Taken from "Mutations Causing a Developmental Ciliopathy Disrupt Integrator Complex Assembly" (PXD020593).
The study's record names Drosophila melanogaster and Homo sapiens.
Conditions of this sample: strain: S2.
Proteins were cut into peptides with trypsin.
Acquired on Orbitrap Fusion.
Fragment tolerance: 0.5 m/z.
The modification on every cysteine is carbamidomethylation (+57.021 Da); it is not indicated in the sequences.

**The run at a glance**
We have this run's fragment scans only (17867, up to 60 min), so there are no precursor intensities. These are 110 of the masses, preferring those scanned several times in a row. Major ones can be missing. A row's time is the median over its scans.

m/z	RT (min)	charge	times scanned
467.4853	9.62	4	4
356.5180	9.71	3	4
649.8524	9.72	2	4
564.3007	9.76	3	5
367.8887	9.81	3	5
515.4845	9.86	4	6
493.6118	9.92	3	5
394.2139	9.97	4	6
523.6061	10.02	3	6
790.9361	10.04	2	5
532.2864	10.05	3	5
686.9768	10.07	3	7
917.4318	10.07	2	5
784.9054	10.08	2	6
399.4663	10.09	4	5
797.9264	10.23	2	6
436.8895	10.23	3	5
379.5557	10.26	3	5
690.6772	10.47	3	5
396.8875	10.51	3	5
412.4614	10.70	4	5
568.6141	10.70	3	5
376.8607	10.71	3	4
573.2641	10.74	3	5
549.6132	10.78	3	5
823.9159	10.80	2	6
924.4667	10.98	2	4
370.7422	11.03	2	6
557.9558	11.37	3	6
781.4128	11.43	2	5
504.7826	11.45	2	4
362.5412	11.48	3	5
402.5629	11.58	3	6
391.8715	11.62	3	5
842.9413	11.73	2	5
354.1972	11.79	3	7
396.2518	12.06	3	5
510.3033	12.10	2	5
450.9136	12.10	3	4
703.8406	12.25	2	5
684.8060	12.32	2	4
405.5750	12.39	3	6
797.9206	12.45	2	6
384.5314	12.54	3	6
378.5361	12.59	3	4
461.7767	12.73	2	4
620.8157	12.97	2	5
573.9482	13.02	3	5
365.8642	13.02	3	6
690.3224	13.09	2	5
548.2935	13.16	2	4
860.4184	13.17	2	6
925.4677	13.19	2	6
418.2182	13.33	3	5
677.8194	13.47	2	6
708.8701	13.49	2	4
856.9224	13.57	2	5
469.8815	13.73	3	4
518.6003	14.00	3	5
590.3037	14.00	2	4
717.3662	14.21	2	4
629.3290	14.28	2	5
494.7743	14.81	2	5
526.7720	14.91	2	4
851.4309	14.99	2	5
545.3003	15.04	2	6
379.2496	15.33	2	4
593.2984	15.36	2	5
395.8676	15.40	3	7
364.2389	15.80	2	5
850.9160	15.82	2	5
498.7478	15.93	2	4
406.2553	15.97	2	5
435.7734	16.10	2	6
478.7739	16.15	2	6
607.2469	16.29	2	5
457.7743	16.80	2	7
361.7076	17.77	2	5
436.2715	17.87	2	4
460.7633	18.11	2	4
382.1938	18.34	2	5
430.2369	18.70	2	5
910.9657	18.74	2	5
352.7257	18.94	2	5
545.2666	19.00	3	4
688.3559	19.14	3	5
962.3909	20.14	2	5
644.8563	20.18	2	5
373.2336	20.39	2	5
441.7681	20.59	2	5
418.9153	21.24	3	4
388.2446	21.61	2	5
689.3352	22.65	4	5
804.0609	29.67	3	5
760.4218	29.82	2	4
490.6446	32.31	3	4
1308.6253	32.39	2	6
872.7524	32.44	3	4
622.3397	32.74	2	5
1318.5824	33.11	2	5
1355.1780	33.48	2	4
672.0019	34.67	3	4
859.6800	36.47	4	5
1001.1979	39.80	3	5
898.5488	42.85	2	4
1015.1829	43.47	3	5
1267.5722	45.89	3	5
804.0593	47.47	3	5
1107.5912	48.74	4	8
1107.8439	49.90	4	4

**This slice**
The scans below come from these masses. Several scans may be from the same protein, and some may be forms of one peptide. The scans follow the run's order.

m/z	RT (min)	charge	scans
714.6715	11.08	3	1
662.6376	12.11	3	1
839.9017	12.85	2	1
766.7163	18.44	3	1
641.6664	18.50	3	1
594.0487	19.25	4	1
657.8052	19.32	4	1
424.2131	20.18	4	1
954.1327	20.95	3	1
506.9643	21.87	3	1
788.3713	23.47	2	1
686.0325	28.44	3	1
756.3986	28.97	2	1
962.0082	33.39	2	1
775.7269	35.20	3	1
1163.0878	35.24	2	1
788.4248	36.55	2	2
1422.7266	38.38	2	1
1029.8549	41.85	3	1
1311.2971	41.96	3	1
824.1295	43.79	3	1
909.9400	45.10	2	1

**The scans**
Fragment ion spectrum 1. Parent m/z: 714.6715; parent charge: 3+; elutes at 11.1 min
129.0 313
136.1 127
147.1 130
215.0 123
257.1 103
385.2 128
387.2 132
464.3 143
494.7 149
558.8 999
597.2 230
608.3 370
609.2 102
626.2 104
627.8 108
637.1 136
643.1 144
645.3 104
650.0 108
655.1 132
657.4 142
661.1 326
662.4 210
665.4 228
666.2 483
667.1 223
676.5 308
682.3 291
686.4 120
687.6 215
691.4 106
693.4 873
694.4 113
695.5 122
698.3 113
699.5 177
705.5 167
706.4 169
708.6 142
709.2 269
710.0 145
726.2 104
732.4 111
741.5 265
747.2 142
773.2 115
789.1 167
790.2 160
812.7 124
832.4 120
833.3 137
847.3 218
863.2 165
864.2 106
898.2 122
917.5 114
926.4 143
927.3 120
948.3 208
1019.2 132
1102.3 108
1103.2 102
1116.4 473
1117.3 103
Assignment: RLDSTTDQANLHEPNQM[+15.9949]R 99%
Protein: Cyclosome subunit 8 (cdc23-RA, B8A417)
Assigned peaks: 129.0 a1, 464.3 y7^2+, 494.7 b9^2+ or b13^3+, 608.3 b11^2+, 643.1 y5-H2O, 661.1 y5, 708.6 p-H2O^3+, 732.4 b13-H2O^2+, 741.5 b13^2+, 773.2 y6-NH3, 789.1 b7, 1102.3 b10

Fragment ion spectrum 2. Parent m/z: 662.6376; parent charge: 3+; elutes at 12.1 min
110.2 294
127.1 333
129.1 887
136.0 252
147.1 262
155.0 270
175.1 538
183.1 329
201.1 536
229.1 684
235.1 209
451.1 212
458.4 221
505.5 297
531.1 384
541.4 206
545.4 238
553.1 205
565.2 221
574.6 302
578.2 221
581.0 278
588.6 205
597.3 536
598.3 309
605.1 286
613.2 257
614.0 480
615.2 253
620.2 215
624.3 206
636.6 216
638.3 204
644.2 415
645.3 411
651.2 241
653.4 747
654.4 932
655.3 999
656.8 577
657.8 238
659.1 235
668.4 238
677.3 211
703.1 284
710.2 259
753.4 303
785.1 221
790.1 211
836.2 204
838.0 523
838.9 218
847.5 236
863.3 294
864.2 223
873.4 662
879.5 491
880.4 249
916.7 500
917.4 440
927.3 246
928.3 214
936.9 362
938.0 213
Assignment: LDSTTDQANLHEPNQM[+15.9949]R 98%
Protein: Cyclosome subunit 8 (cdc23-RA, B8A417)
Assigned peaks: 110.2 imm. H, 175.1 y1, 201.1 a2, 229.1 b2, 578.2 y9^2+, 613.2 y10^2+, 656.8 p-H2O^3+, 677.3 y11^2+, 703.1 b13-H2O^2+, 836.2 y14^2+, 879.5 y15^2+, 927.3 y7, 936.9 y16^2+

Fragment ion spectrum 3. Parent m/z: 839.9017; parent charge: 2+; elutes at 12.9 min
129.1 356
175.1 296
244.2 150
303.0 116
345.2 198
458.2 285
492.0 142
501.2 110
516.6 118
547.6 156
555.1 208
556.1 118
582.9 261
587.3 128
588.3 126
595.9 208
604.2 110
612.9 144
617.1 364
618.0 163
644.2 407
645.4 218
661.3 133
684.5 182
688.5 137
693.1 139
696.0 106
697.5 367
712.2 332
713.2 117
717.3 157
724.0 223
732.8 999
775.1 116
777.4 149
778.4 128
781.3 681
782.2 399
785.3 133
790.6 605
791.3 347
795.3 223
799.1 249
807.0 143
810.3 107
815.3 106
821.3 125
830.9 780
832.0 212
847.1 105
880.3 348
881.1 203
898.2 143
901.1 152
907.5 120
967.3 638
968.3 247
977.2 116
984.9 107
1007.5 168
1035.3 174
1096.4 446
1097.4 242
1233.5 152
Assignment: VDACHESVHGEIGLR 99%
Protein: U4/U6 small nuclear ribonucleoprotein Prp31 (Prp31, Q9VUM1)
Assigned peaks: 175.1 y1, 345.2 y3, 458.2 y4, 555.1 a5, 582.9 b5, 587.3 y5, 617.1 y11^2+, 644.2 y6, 645.4 y6 iso1, 697.5 y12^2+, 712.2 b6, 713.2 b6 iso1, 732.8 y13^2+, 781.3 y7, 782.2 y7 iso1, 790.6 y14^2+, 799.1 b7, 830.9 p-H2O^2+, 880.3 y8, 881.1 y8 iso1, 898.2 b8, 967.3 y9, 968.3 y9 iso1, 1035.3 b9, 1096.4 y10, 1097.4 y10 iso1, 1233.5 y11

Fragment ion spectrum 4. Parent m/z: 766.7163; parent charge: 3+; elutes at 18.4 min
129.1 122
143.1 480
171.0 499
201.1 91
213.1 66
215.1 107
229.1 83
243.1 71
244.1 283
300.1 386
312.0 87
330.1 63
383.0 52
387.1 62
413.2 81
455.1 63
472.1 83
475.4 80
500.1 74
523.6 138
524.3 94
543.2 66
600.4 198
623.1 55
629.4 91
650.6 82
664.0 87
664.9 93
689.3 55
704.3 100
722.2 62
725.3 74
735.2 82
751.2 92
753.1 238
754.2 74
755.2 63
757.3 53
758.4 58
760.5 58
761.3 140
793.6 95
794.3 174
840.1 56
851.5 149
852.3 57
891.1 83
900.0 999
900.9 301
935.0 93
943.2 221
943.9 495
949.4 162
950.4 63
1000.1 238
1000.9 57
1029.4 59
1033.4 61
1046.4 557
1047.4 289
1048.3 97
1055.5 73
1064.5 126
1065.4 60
Assignment: AVELSPDSGDGSHPPPIVANNPK 99%
Protein: Transcription initiation factor IIA subunit 1 (TfIIA-L, P52654)
Assigned peaks: 129.1 y1-H2O, 143.1 a2, 171.0 b2, 244.1 y2, 300.1 b3, 413.2 b4, 455.1 y4-NH3, 472.1 y4, 475.4 y9^2+, 500.1 b5, 543.2 y5, 600.4 y18^3+, 629.4 y19^3+, 794.3 y16^2+, 851.5 y17^2+, 900.0 y18^2+, 943.9 y19^2+, 949.4 y9, 950.4 y9 iso1, 1000.1 y20^2+, 1046.4 y10, 1047.4 y10 iso1, 1055.5 y21-H2O^2+, 1064.5 y21^2+

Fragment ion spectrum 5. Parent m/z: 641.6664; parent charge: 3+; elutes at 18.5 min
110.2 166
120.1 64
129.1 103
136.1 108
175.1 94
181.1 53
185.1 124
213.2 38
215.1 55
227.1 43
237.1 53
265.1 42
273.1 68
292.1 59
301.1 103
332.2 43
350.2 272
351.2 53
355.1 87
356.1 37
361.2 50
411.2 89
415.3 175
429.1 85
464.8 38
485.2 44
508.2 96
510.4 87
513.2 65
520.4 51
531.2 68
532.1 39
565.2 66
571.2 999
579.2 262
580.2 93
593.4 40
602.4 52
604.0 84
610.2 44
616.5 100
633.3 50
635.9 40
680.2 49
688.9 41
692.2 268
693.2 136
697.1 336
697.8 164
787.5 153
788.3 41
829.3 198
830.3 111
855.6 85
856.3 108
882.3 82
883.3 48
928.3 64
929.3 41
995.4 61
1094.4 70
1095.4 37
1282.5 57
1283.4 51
Assignment: no peptide assigned

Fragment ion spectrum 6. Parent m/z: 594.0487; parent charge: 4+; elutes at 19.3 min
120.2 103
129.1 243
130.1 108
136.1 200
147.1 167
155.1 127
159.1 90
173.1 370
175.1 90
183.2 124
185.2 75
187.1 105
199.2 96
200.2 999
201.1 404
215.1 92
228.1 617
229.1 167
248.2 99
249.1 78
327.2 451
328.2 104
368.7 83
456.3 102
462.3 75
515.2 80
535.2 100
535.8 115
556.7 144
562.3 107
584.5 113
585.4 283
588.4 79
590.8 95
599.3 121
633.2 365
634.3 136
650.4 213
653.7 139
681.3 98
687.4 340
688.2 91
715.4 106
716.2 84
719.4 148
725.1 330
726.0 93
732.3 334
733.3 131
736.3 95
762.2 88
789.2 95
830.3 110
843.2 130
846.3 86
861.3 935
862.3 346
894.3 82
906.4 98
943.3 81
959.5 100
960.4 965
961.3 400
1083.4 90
Assignment: AELTGDKDLMTEYGLHHTLTK 99%
Protein: Mediator of RNA polymerase II transcription subunit 19 (MED19, Q9VVL6)
Assigned peaks: 129.1 y1-H2O, 136.1 imm. Y, 147.1 y1, 173.1 a2, 183.2 b2-H2O, 248.2 y2, 368.7 y6^2+, 462.3 y4, 588.4 b11^2+, 599.3 y5, 650.4 y11^2+, 687.4 y18^3+ or a7, 715.4 b7, 725.1 y19^3+, 736.3 y6, 830.3 b8, 894.3 y15^2+, 906.4 y8

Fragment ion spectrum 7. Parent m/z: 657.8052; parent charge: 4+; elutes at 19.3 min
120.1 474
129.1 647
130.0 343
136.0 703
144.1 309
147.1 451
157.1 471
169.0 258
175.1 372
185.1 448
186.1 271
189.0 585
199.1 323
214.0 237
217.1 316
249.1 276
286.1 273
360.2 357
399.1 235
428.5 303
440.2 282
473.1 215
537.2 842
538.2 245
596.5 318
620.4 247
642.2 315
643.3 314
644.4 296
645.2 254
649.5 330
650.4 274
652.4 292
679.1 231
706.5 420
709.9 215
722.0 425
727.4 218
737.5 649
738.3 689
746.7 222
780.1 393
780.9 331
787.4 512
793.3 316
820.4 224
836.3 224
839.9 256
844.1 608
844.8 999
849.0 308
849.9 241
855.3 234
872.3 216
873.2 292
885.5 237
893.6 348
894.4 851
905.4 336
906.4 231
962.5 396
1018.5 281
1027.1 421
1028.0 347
Assignment: DTSSGQEDSYFEEHTQLHPPPVK 90%
Protein: LD26477p (Vostok, Q7K4R2)
Assigned peaks: 120.1 imm. F, 129.1 y1-H2O, 136.0 imm. Y, 147.1 y1, 189.0 a2, 217.1 b2, 286.1 b3-H2O, 428.5 y11^3+, 440.2 y4, 537.2 y5, 538.2 y5 iso1, 642.2 y11^2+ or y16^3+, 706.5 y12^2+, 738.3 b13^2+, 746.7 y19^3+, 780.1 y13^2+, 787.4 y7, 820.4 b8, 905.4 y15^2+, 962.5 y16^2+, 1027.1 y17^2+

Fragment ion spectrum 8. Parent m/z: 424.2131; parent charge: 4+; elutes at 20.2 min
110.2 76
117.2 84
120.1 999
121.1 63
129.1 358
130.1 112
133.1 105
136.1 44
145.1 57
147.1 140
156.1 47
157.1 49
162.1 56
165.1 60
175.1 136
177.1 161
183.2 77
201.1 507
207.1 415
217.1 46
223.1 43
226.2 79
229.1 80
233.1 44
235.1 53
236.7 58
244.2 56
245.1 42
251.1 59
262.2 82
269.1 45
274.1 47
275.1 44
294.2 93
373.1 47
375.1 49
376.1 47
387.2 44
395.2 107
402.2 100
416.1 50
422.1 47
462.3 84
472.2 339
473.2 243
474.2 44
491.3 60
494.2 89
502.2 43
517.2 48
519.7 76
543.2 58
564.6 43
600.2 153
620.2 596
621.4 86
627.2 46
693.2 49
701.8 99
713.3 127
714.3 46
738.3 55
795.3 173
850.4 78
Assignment: SGFCNFMHLKPISR 99%
Protein: Splicing factor U2af 38 kDa subunit (U2af38, Q94535)
Assigned peaks: 117.2 a2, 120.1 imm. F, 145.1 b2, 157.1 y1-H2O, 175.1 y1, 244.2 y2-H2O, 262.2 y2, 274.1 b3-H2O, 375.1 y3, 472.2 y4, 600.2 y5, 701.8 y11^2+, 713.3 b6 or y6, 850.4 y7

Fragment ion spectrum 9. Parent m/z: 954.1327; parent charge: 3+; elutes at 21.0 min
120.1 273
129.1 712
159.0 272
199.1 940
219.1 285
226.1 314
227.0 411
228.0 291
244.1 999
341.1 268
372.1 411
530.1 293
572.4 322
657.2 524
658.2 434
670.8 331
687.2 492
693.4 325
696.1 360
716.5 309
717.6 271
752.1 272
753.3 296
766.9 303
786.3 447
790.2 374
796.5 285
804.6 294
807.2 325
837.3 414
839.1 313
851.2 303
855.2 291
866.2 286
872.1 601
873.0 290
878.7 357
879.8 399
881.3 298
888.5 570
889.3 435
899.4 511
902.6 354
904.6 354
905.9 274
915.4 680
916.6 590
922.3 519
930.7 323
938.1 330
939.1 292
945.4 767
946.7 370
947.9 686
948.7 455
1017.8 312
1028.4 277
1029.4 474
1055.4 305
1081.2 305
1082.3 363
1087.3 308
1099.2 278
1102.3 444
Assignment: LIEETTKDVDDIDESELEEGEVKPK 90%
Protein: LD26477p (Vostok, Q7K4R2)
Assigned peaks: 199.1 a2, 226.1 y2-H2O, 227.0 b2, 244.1 y2, 372.1 y3, 657.2 y6, 687.2 b6 or y12^2+, 753.3 y20-H2O^3+ or y20-NH3^3+, 786.3 y7, 915.4 y8, 1028.4 y9, 1029.4 b9, 1102.3 b19^2+

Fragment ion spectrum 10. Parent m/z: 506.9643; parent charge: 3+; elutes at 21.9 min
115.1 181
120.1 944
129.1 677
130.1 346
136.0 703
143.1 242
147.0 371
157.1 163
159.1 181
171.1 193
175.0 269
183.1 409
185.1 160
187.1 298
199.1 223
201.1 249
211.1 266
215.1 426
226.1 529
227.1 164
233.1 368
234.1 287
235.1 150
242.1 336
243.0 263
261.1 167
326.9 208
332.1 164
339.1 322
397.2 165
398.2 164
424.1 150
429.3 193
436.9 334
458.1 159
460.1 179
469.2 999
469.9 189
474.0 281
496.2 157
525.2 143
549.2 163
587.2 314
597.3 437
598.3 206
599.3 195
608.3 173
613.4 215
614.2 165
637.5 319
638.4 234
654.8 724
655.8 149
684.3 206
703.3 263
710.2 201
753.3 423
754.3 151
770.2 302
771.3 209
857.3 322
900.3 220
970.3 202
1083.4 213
Assignment: LPPQLLFIHQGQK 99%
Protein: Glutamate-rich WD repeat-containing protein 1 (l(2)09851, Q8SYL1)
Assigned peaks: 120.1 imm. F, 129.1 y1-H2O, 147.0 y1, 183.1 a2, 211.1 b2, 332.1 y3, 429.3 y7^2+, 436.9 y11^3+, 460.1 y4, 469.2 y12^3+, 549.2 b5, 597.3 y5, 598.3 y5 iso1, 654.8 y11^2+, 703.3 y12^2+, 710.2 y6, 857.3 y7, 970.3 y8, 1083.4 y9

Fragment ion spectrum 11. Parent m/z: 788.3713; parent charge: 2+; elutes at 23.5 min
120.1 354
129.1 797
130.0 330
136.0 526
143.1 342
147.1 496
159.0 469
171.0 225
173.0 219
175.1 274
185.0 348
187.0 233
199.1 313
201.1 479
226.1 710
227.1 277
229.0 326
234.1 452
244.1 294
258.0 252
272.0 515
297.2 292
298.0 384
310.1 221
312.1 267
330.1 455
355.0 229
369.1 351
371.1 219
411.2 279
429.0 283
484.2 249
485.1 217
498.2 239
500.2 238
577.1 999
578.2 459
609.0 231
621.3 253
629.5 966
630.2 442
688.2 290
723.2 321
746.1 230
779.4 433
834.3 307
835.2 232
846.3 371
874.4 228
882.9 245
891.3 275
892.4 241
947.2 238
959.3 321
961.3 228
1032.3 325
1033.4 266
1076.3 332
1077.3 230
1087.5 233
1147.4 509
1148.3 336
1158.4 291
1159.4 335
Assignment: MPTVAELEQPMDSK 99%
Protein: RH61522p (EG:115C2.8, Q8MRZ9)
Assigned peaks: 129.1 y1-H2O, 147.1 y1, 201.1 a2, 229.0 b2, 234.1 y2, 312.1 b3-H2O, 330.1 b3, 411.2 b4-H2O, 429.0 b4, 500.2 b5, 577.1 y5, 578.2 y5 iso1, 629.5 b6, 688.2 y6-NH3, 779.4 p-H2O^2+, 834.3 y7, 947.2 y8, 1076.3 y9, 1077.3 y9 iso1, 1147.4 y10, 1148.3 y10 iso1

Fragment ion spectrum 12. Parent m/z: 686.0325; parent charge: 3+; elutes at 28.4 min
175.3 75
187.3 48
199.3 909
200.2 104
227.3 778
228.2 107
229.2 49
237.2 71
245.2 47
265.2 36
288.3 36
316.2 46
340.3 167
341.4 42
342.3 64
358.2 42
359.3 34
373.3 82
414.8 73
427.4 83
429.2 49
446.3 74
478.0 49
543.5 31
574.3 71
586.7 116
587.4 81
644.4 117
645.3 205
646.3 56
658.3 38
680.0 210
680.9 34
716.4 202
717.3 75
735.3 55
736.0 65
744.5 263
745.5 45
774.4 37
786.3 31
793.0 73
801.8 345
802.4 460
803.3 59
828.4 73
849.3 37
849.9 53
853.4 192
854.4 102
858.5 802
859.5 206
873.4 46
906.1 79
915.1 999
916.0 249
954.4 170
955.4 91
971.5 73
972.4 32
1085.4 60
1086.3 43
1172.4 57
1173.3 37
Assignment: TLQSQLDLLTDPSATVPEK 60%
Protein: DNA topoisomerase 1 (Top1, P30189), if the peptide is right
Assigned peaks: 373.3 y3, 414.8 y8^2+, 644.4 y6, 680.0 p-H2O^3+, 786.3 b7, 793.0 b15^2+, 828.4 y8

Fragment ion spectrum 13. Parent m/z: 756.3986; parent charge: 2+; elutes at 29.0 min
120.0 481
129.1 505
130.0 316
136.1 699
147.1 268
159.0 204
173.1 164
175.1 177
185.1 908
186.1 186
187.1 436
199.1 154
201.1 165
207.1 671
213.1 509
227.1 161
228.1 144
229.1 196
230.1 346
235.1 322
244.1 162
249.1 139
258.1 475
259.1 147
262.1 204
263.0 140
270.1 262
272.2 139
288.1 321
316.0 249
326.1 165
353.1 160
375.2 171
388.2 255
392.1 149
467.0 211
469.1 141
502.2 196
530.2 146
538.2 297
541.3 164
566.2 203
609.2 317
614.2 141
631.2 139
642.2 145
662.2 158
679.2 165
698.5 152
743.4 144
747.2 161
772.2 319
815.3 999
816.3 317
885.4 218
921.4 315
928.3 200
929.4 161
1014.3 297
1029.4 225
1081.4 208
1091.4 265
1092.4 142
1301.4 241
Assignment: AWYGLGQAYEIIK 90%
Protein: Cyclosome subunit 8 (cdc23-RA, B8A417)
Assigned peaks: 129.1 y1-H2O, 136.1 imm. Y, 147.1 y1, 159.0 imm. W, 230.1 a2, 258.1 b2, 502.2 y4, 747.2 p-H2O^2+, 921.4 y8, 1091.4 y10, 1092.4 y10 iso1

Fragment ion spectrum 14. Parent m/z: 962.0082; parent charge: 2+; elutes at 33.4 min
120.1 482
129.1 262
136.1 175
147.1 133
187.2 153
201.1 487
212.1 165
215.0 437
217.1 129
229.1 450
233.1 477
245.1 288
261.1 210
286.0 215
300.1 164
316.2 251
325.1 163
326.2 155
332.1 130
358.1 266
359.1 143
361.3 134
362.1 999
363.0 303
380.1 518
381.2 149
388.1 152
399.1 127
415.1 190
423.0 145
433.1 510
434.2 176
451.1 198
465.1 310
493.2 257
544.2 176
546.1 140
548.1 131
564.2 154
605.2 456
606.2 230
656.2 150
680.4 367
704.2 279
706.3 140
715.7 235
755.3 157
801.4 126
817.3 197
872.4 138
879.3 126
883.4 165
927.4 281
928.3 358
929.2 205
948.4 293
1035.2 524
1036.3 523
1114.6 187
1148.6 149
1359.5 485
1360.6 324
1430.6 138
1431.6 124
Assignment: MTFIAPNLSMIVGASTAAK 99%
Protein: U4/U6 small nuclear ribonucleoprotein Prp31 (Prp31, Q9VUM1)
Assigned peaks: 120.1 imm. F, 147.1 y1, 215.0 b2-H2O, 233.1 b2, 362.1 b3-H2O, 363.0 b3-H2O iso1, 380.1 b3, 381.2 b3 iso1, 465.1 a4, 493.2 b4, 546.1 b5-H2O, 548.1 y6, 564.2 b5, 605.2 y7, 606.2 y7 iso1, 680.4 y14^2+, 704.2 y8, 715.7 y15^2+, 817.3 y9, 948.4 y10, 1148.6 y12, 1359.5 y14, 1360.6 y14 iso1, 1430.6 y15, 1431.6 y15 iso1

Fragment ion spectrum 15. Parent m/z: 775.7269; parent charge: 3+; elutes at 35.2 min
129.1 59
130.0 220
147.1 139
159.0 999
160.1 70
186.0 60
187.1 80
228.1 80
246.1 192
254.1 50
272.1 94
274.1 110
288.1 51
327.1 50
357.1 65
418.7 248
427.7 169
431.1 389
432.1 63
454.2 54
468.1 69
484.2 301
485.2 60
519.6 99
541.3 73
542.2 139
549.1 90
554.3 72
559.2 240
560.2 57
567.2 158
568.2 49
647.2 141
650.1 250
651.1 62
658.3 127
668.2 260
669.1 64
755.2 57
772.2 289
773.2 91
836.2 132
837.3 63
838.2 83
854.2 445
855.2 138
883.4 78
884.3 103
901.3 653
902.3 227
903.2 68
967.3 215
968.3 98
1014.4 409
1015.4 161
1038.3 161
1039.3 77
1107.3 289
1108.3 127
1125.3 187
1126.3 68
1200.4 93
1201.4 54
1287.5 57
Assignment: HDNTVTWLASWIENVQGQVK 99%
Protein: DNA topoisomerase 1 (Top1, P30189)
Assigned peaks: 130.0 y1-NH3, 147.1 y1, 159.0 imm. W, 228.1 y2-H2O, 246.1 y2, 357.1 y3-NH3, 427.7 b7^2+, 431.1 y4, 432.1 y4 iso1, 468.1 b4, 484.2 b8^2+, 519.6 b9^2+, 541.3 y5-H2O, 542.2 y5-NH3, 549.1 b5-H2O, 554.3 b10-H2O^2+, 559.2 y5, 560.2 y5 iso1, 567.2 b5, 568.2 b5 iso1, 647.2 b11-H2O^2+, 650.1 b6-H2O, 658.3 y6, 668.2 b6, 669.1 b6 iso1, 755.2 y7-NH3, 772.2 y7, 773.2 y7 iso1, 836.2 b7-H2O, 854.2 b7, 855.2 b7 iso1, 883.4 y8-H2O, 884.3 y8-NH3 or b15^2+, 901.3 y8, 902.3 y8 iso1, 967.3 b8, 968.3 b8 iso1, 1014.4 y9, 1015.4 y9 iso1, 1038.3 b9, 1039.3 b9 iso1, 1125.3 b10, 1126.3 b10 iso1, 1200.4 y10, 1201.4 y10 iso1, 1287.5 y11

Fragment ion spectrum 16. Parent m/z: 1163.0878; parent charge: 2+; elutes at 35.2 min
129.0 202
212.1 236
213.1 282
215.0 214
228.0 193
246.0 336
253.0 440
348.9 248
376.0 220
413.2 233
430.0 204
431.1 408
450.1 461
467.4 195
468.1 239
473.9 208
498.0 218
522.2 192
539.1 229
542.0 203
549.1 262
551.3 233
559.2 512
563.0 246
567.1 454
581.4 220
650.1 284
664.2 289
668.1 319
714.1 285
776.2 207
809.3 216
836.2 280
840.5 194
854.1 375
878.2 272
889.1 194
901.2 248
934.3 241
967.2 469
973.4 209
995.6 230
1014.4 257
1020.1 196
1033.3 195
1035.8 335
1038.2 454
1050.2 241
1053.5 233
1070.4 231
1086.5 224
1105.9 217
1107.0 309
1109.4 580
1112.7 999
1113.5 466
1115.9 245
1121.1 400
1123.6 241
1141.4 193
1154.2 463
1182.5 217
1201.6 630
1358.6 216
Same neutral mass as scan 15, in a different charge state and at about the same time. Shared peaks include scan 15's b7, b8, b9, y2, y4, y5, y8 and y9.
Assignment: HDNTVTWLASWIENVQGQVK 99%
Protein: DNA topoisomerase 1 (Top1, P30189)
Assigned peaks: 129.0 y1-H2O, 228.0 y2-H2O, 246.0 y2, 253.0 b2, 348.9 b3-H2O, 413.2 y4-H2O, 431.1 y4, 450.1 b4-H2O, 468.1 b4, 539.1 a5, 542.0 y5-NH3, 549.1 b5-H2O, 559.2 y5, 567.1 b5, 650.1 b6-H2O, 668.1 b6, 836.2 b7-H2O, 854.1 b7, 901.2 y8, 967.2 b8, 1014.4 y9, 1038.2 b9, 1154.2 p-H2O^2+, 1358.6 y12

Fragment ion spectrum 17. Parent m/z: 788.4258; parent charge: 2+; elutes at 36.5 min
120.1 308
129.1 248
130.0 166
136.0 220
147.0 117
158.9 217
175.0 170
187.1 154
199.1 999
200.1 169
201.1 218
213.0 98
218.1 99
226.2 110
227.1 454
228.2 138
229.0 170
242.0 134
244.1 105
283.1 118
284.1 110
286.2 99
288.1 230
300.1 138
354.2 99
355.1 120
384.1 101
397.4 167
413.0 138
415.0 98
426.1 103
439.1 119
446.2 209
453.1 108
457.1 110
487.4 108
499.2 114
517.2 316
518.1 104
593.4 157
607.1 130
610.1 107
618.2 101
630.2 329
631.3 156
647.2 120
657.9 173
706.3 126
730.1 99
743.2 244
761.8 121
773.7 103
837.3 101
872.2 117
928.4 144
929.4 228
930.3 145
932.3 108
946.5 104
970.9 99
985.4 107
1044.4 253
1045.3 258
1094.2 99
Assignment: LLSSMDWLIADIAK 99%
Protein: ADP-ribosylation factor-like protein 2 (Arl2, Q06849)
Assigned peaks: 147.0 y1, 158.9 imm. W, 199.1 a2, 218.1 y2, 227.1 b2, 286.2 a3, 446.2 y4, 499.2 y5-H2O, 517.2 y5, 518.1 y5 iso1, 630.2 y6, 631.3 y6 iso1, 647.2 b6, 743.2 y7, 928.4 b8-H2O, 929.4 y8, 930.3 y8 iso1, 946.5 b8, 1044.4 y9

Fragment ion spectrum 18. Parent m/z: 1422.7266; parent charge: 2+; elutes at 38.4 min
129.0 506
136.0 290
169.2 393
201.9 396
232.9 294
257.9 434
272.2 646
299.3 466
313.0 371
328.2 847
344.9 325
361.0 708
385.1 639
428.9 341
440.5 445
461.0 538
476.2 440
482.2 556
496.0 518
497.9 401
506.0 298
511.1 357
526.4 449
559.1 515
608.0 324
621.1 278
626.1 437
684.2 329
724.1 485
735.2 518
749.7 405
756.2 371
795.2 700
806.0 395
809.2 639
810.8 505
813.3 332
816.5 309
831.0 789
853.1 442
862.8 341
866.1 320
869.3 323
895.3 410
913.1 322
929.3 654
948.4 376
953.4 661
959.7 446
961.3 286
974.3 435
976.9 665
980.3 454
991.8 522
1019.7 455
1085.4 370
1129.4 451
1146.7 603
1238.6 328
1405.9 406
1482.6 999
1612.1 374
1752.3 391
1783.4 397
Assignment: none found

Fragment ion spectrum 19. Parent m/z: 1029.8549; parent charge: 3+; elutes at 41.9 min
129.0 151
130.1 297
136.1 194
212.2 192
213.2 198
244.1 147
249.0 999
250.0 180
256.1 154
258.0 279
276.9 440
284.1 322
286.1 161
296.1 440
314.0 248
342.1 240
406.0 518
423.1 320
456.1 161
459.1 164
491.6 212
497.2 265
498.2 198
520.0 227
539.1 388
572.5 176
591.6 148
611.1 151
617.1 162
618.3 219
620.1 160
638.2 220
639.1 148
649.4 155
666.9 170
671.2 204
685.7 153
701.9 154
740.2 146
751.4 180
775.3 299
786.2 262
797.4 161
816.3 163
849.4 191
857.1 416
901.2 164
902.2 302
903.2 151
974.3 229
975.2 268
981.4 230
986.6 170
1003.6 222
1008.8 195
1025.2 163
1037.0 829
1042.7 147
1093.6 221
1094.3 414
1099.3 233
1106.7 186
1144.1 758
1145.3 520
Assignment: M[+15.9949]EENPWVNPIAEQYLLGISHVIDYLK 90%
Protein: Ras suppressor protein 1 (ics, Q9V428)
Assigned peaks: 136.1 imm. Y, 212.2 y3^2+, 249.0 a2, 276.9 b2, 406.0 b3, 423.1 y3, 520.0 b4, 617.1 b5, 857.1 y22^3+, 902.2 b7, 903.2 b7 iso1, 974.3 y8, 1037.0 y18^2+, 1093.6 y19^2+

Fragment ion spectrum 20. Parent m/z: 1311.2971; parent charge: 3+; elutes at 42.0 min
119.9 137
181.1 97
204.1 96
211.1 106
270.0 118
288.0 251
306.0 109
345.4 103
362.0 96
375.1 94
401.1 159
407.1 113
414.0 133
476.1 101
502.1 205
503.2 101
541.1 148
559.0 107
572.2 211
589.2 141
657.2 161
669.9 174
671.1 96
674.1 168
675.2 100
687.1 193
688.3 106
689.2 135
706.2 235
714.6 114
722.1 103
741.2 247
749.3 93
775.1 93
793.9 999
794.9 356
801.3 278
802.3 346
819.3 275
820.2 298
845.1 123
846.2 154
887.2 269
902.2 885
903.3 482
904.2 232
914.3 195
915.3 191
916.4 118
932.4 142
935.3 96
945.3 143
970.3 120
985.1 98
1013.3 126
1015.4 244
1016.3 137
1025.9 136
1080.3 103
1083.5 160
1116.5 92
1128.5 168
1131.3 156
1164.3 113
Assignment: SAFLTWLIPTQDSPDPQEGFDPPTYLIGPDEELSR 90%
Protein: RH61522p (EG:115C2.8, Q8MRZ9)
Assigned peaks: 119.9 imm. F, 288.0 b3-H2O, 306.0 b3, 375.1 y3, 401.1 b4-H2O, 502.1 b5-H2O, 706.2 b6, 793.9 y14^2+, 801.3 b7-H2O, 819.3 b7, 845.1 y7, 902.2 y8, 903.3 y8 iso1, 932.4 b8, 1015.4 y9, 1016.3 y9 iso1, 1128.5 y10

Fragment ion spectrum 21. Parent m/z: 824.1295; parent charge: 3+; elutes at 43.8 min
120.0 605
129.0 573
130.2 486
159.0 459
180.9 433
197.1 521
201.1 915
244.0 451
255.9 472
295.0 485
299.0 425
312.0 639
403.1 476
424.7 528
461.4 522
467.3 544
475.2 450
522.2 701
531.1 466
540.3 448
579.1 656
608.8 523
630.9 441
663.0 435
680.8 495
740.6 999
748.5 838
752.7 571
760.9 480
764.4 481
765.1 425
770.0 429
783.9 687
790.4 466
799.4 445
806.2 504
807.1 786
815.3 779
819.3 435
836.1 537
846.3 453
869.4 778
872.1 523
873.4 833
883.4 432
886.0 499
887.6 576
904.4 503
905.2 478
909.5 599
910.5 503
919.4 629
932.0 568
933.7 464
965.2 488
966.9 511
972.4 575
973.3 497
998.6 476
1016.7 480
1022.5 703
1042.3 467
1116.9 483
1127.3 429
Assignment: none found

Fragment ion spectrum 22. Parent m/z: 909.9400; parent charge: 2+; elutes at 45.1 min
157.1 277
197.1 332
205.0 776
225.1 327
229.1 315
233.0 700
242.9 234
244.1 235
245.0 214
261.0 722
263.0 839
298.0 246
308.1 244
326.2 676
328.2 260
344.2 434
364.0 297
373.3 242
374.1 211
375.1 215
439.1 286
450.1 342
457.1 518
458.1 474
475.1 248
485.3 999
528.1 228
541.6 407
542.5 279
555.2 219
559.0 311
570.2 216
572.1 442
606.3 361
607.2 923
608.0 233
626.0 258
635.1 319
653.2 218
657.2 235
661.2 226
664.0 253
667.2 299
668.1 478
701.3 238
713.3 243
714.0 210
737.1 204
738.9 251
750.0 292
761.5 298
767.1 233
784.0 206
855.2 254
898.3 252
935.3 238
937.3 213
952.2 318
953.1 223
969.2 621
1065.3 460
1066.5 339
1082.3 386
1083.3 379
Assignment: NNNNDIVNAIMELTML 99%
Protein: Nascent polypeptide-associated complex subunit alpha (Nacalpha, Q94518)
Assigned peaks: 229.1 b2, 263.0 y2, 364.0 y3, 439.1 b4-H2O, 457.1 b4, 555.2 b5-NH3, 572.1 b5, 606.3 y5, 657.2 a6, 667.2 b6-H2O, 898.3 b8

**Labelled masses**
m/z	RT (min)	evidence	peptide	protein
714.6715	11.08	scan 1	RLDSTTDQANLHEPNQM[+15.9949]R	cdc23-RA
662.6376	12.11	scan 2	LDSTTDQANLHEPNQM[+15.9949]R	cdc23-RA
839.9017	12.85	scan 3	VDACHESVHGEIGLR	Prp31
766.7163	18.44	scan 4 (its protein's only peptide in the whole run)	AVELSPDSGDGSHPPPIVANNPK	TfIIA-L (rests on one peptide)
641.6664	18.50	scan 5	unlabelled	-
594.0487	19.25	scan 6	AELTGDKDLMTEYGLHHTLTK	MED19
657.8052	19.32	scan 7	DTSSGQEDSYFEEHTQLHPPPVK	Vostok
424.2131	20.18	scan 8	SGFCNFMHLKPISR	U2af38
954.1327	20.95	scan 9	LIEETTKDVDDIDESELEEGEVKPK	Vostok
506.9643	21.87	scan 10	LPPQLLFIHQGQK	Glutamate-rich WD repeat-containing protein 1 (Q8SYL1)
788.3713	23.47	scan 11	MPTVAELEQPMDSK	EG:115C2.8
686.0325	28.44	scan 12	TLQSQLDLLTDPSATVPEK (uncertain)	Top1, if the peptide is right
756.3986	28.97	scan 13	AWYGLGQAYEIIK	cdc23-RA
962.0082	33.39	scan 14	MTFIAPNLSMIVGASTAAK	Prp31
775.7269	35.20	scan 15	HDNTVTWLASWIENVQGQVK	Top1
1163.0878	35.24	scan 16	HDNTVTWLASWIENVQGQVK	Top1
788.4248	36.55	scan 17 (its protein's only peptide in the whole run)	LLSSMDWLIADIAK	Arl2 (rests on one peptide)
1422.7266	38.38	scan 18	unlabelled	-
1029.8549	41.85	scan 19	M[+15.9949]EENPWVNPIAEQYLLGISHVIDYLK	ics
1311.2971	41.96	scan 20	SAFLTWLIPTQDSPDPQEGFDPPTYLIGPDEELSR	EG:115C2.8
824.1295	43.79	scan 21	unlabelled	-
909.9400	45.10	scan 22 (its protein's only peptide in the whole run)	NNNNDIVNAIMELTML	Nacalpha (rests on one peptide)

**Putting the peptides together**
- Scans 1, 2 and 13: 3 peptides of Cyclosome subunit 8 (cdc23-RA, B8A417). These scans cover residues 128-145 and 397-409 of its 687 residues.
- Scans 3 and 14: 2 peptides of U4/U6 small nuclear ribonucleoprotein Prp31 (Prp31, Q9VUM1). These scans cover residues 220-238 and 313-327 of its 501 residues.
- Scans 7 and 9: 2 peptides of LD26477p (Vostok, Q7K4R2). These scans cover residues 163-187 and 267-289 of its 410 residues.
- Scans 11 and 20: 2 peptides of RH61522p (EG:115C2.8, Q8MRZ9). These scans cover residues 70-83 and 313-347 of its 408 residues.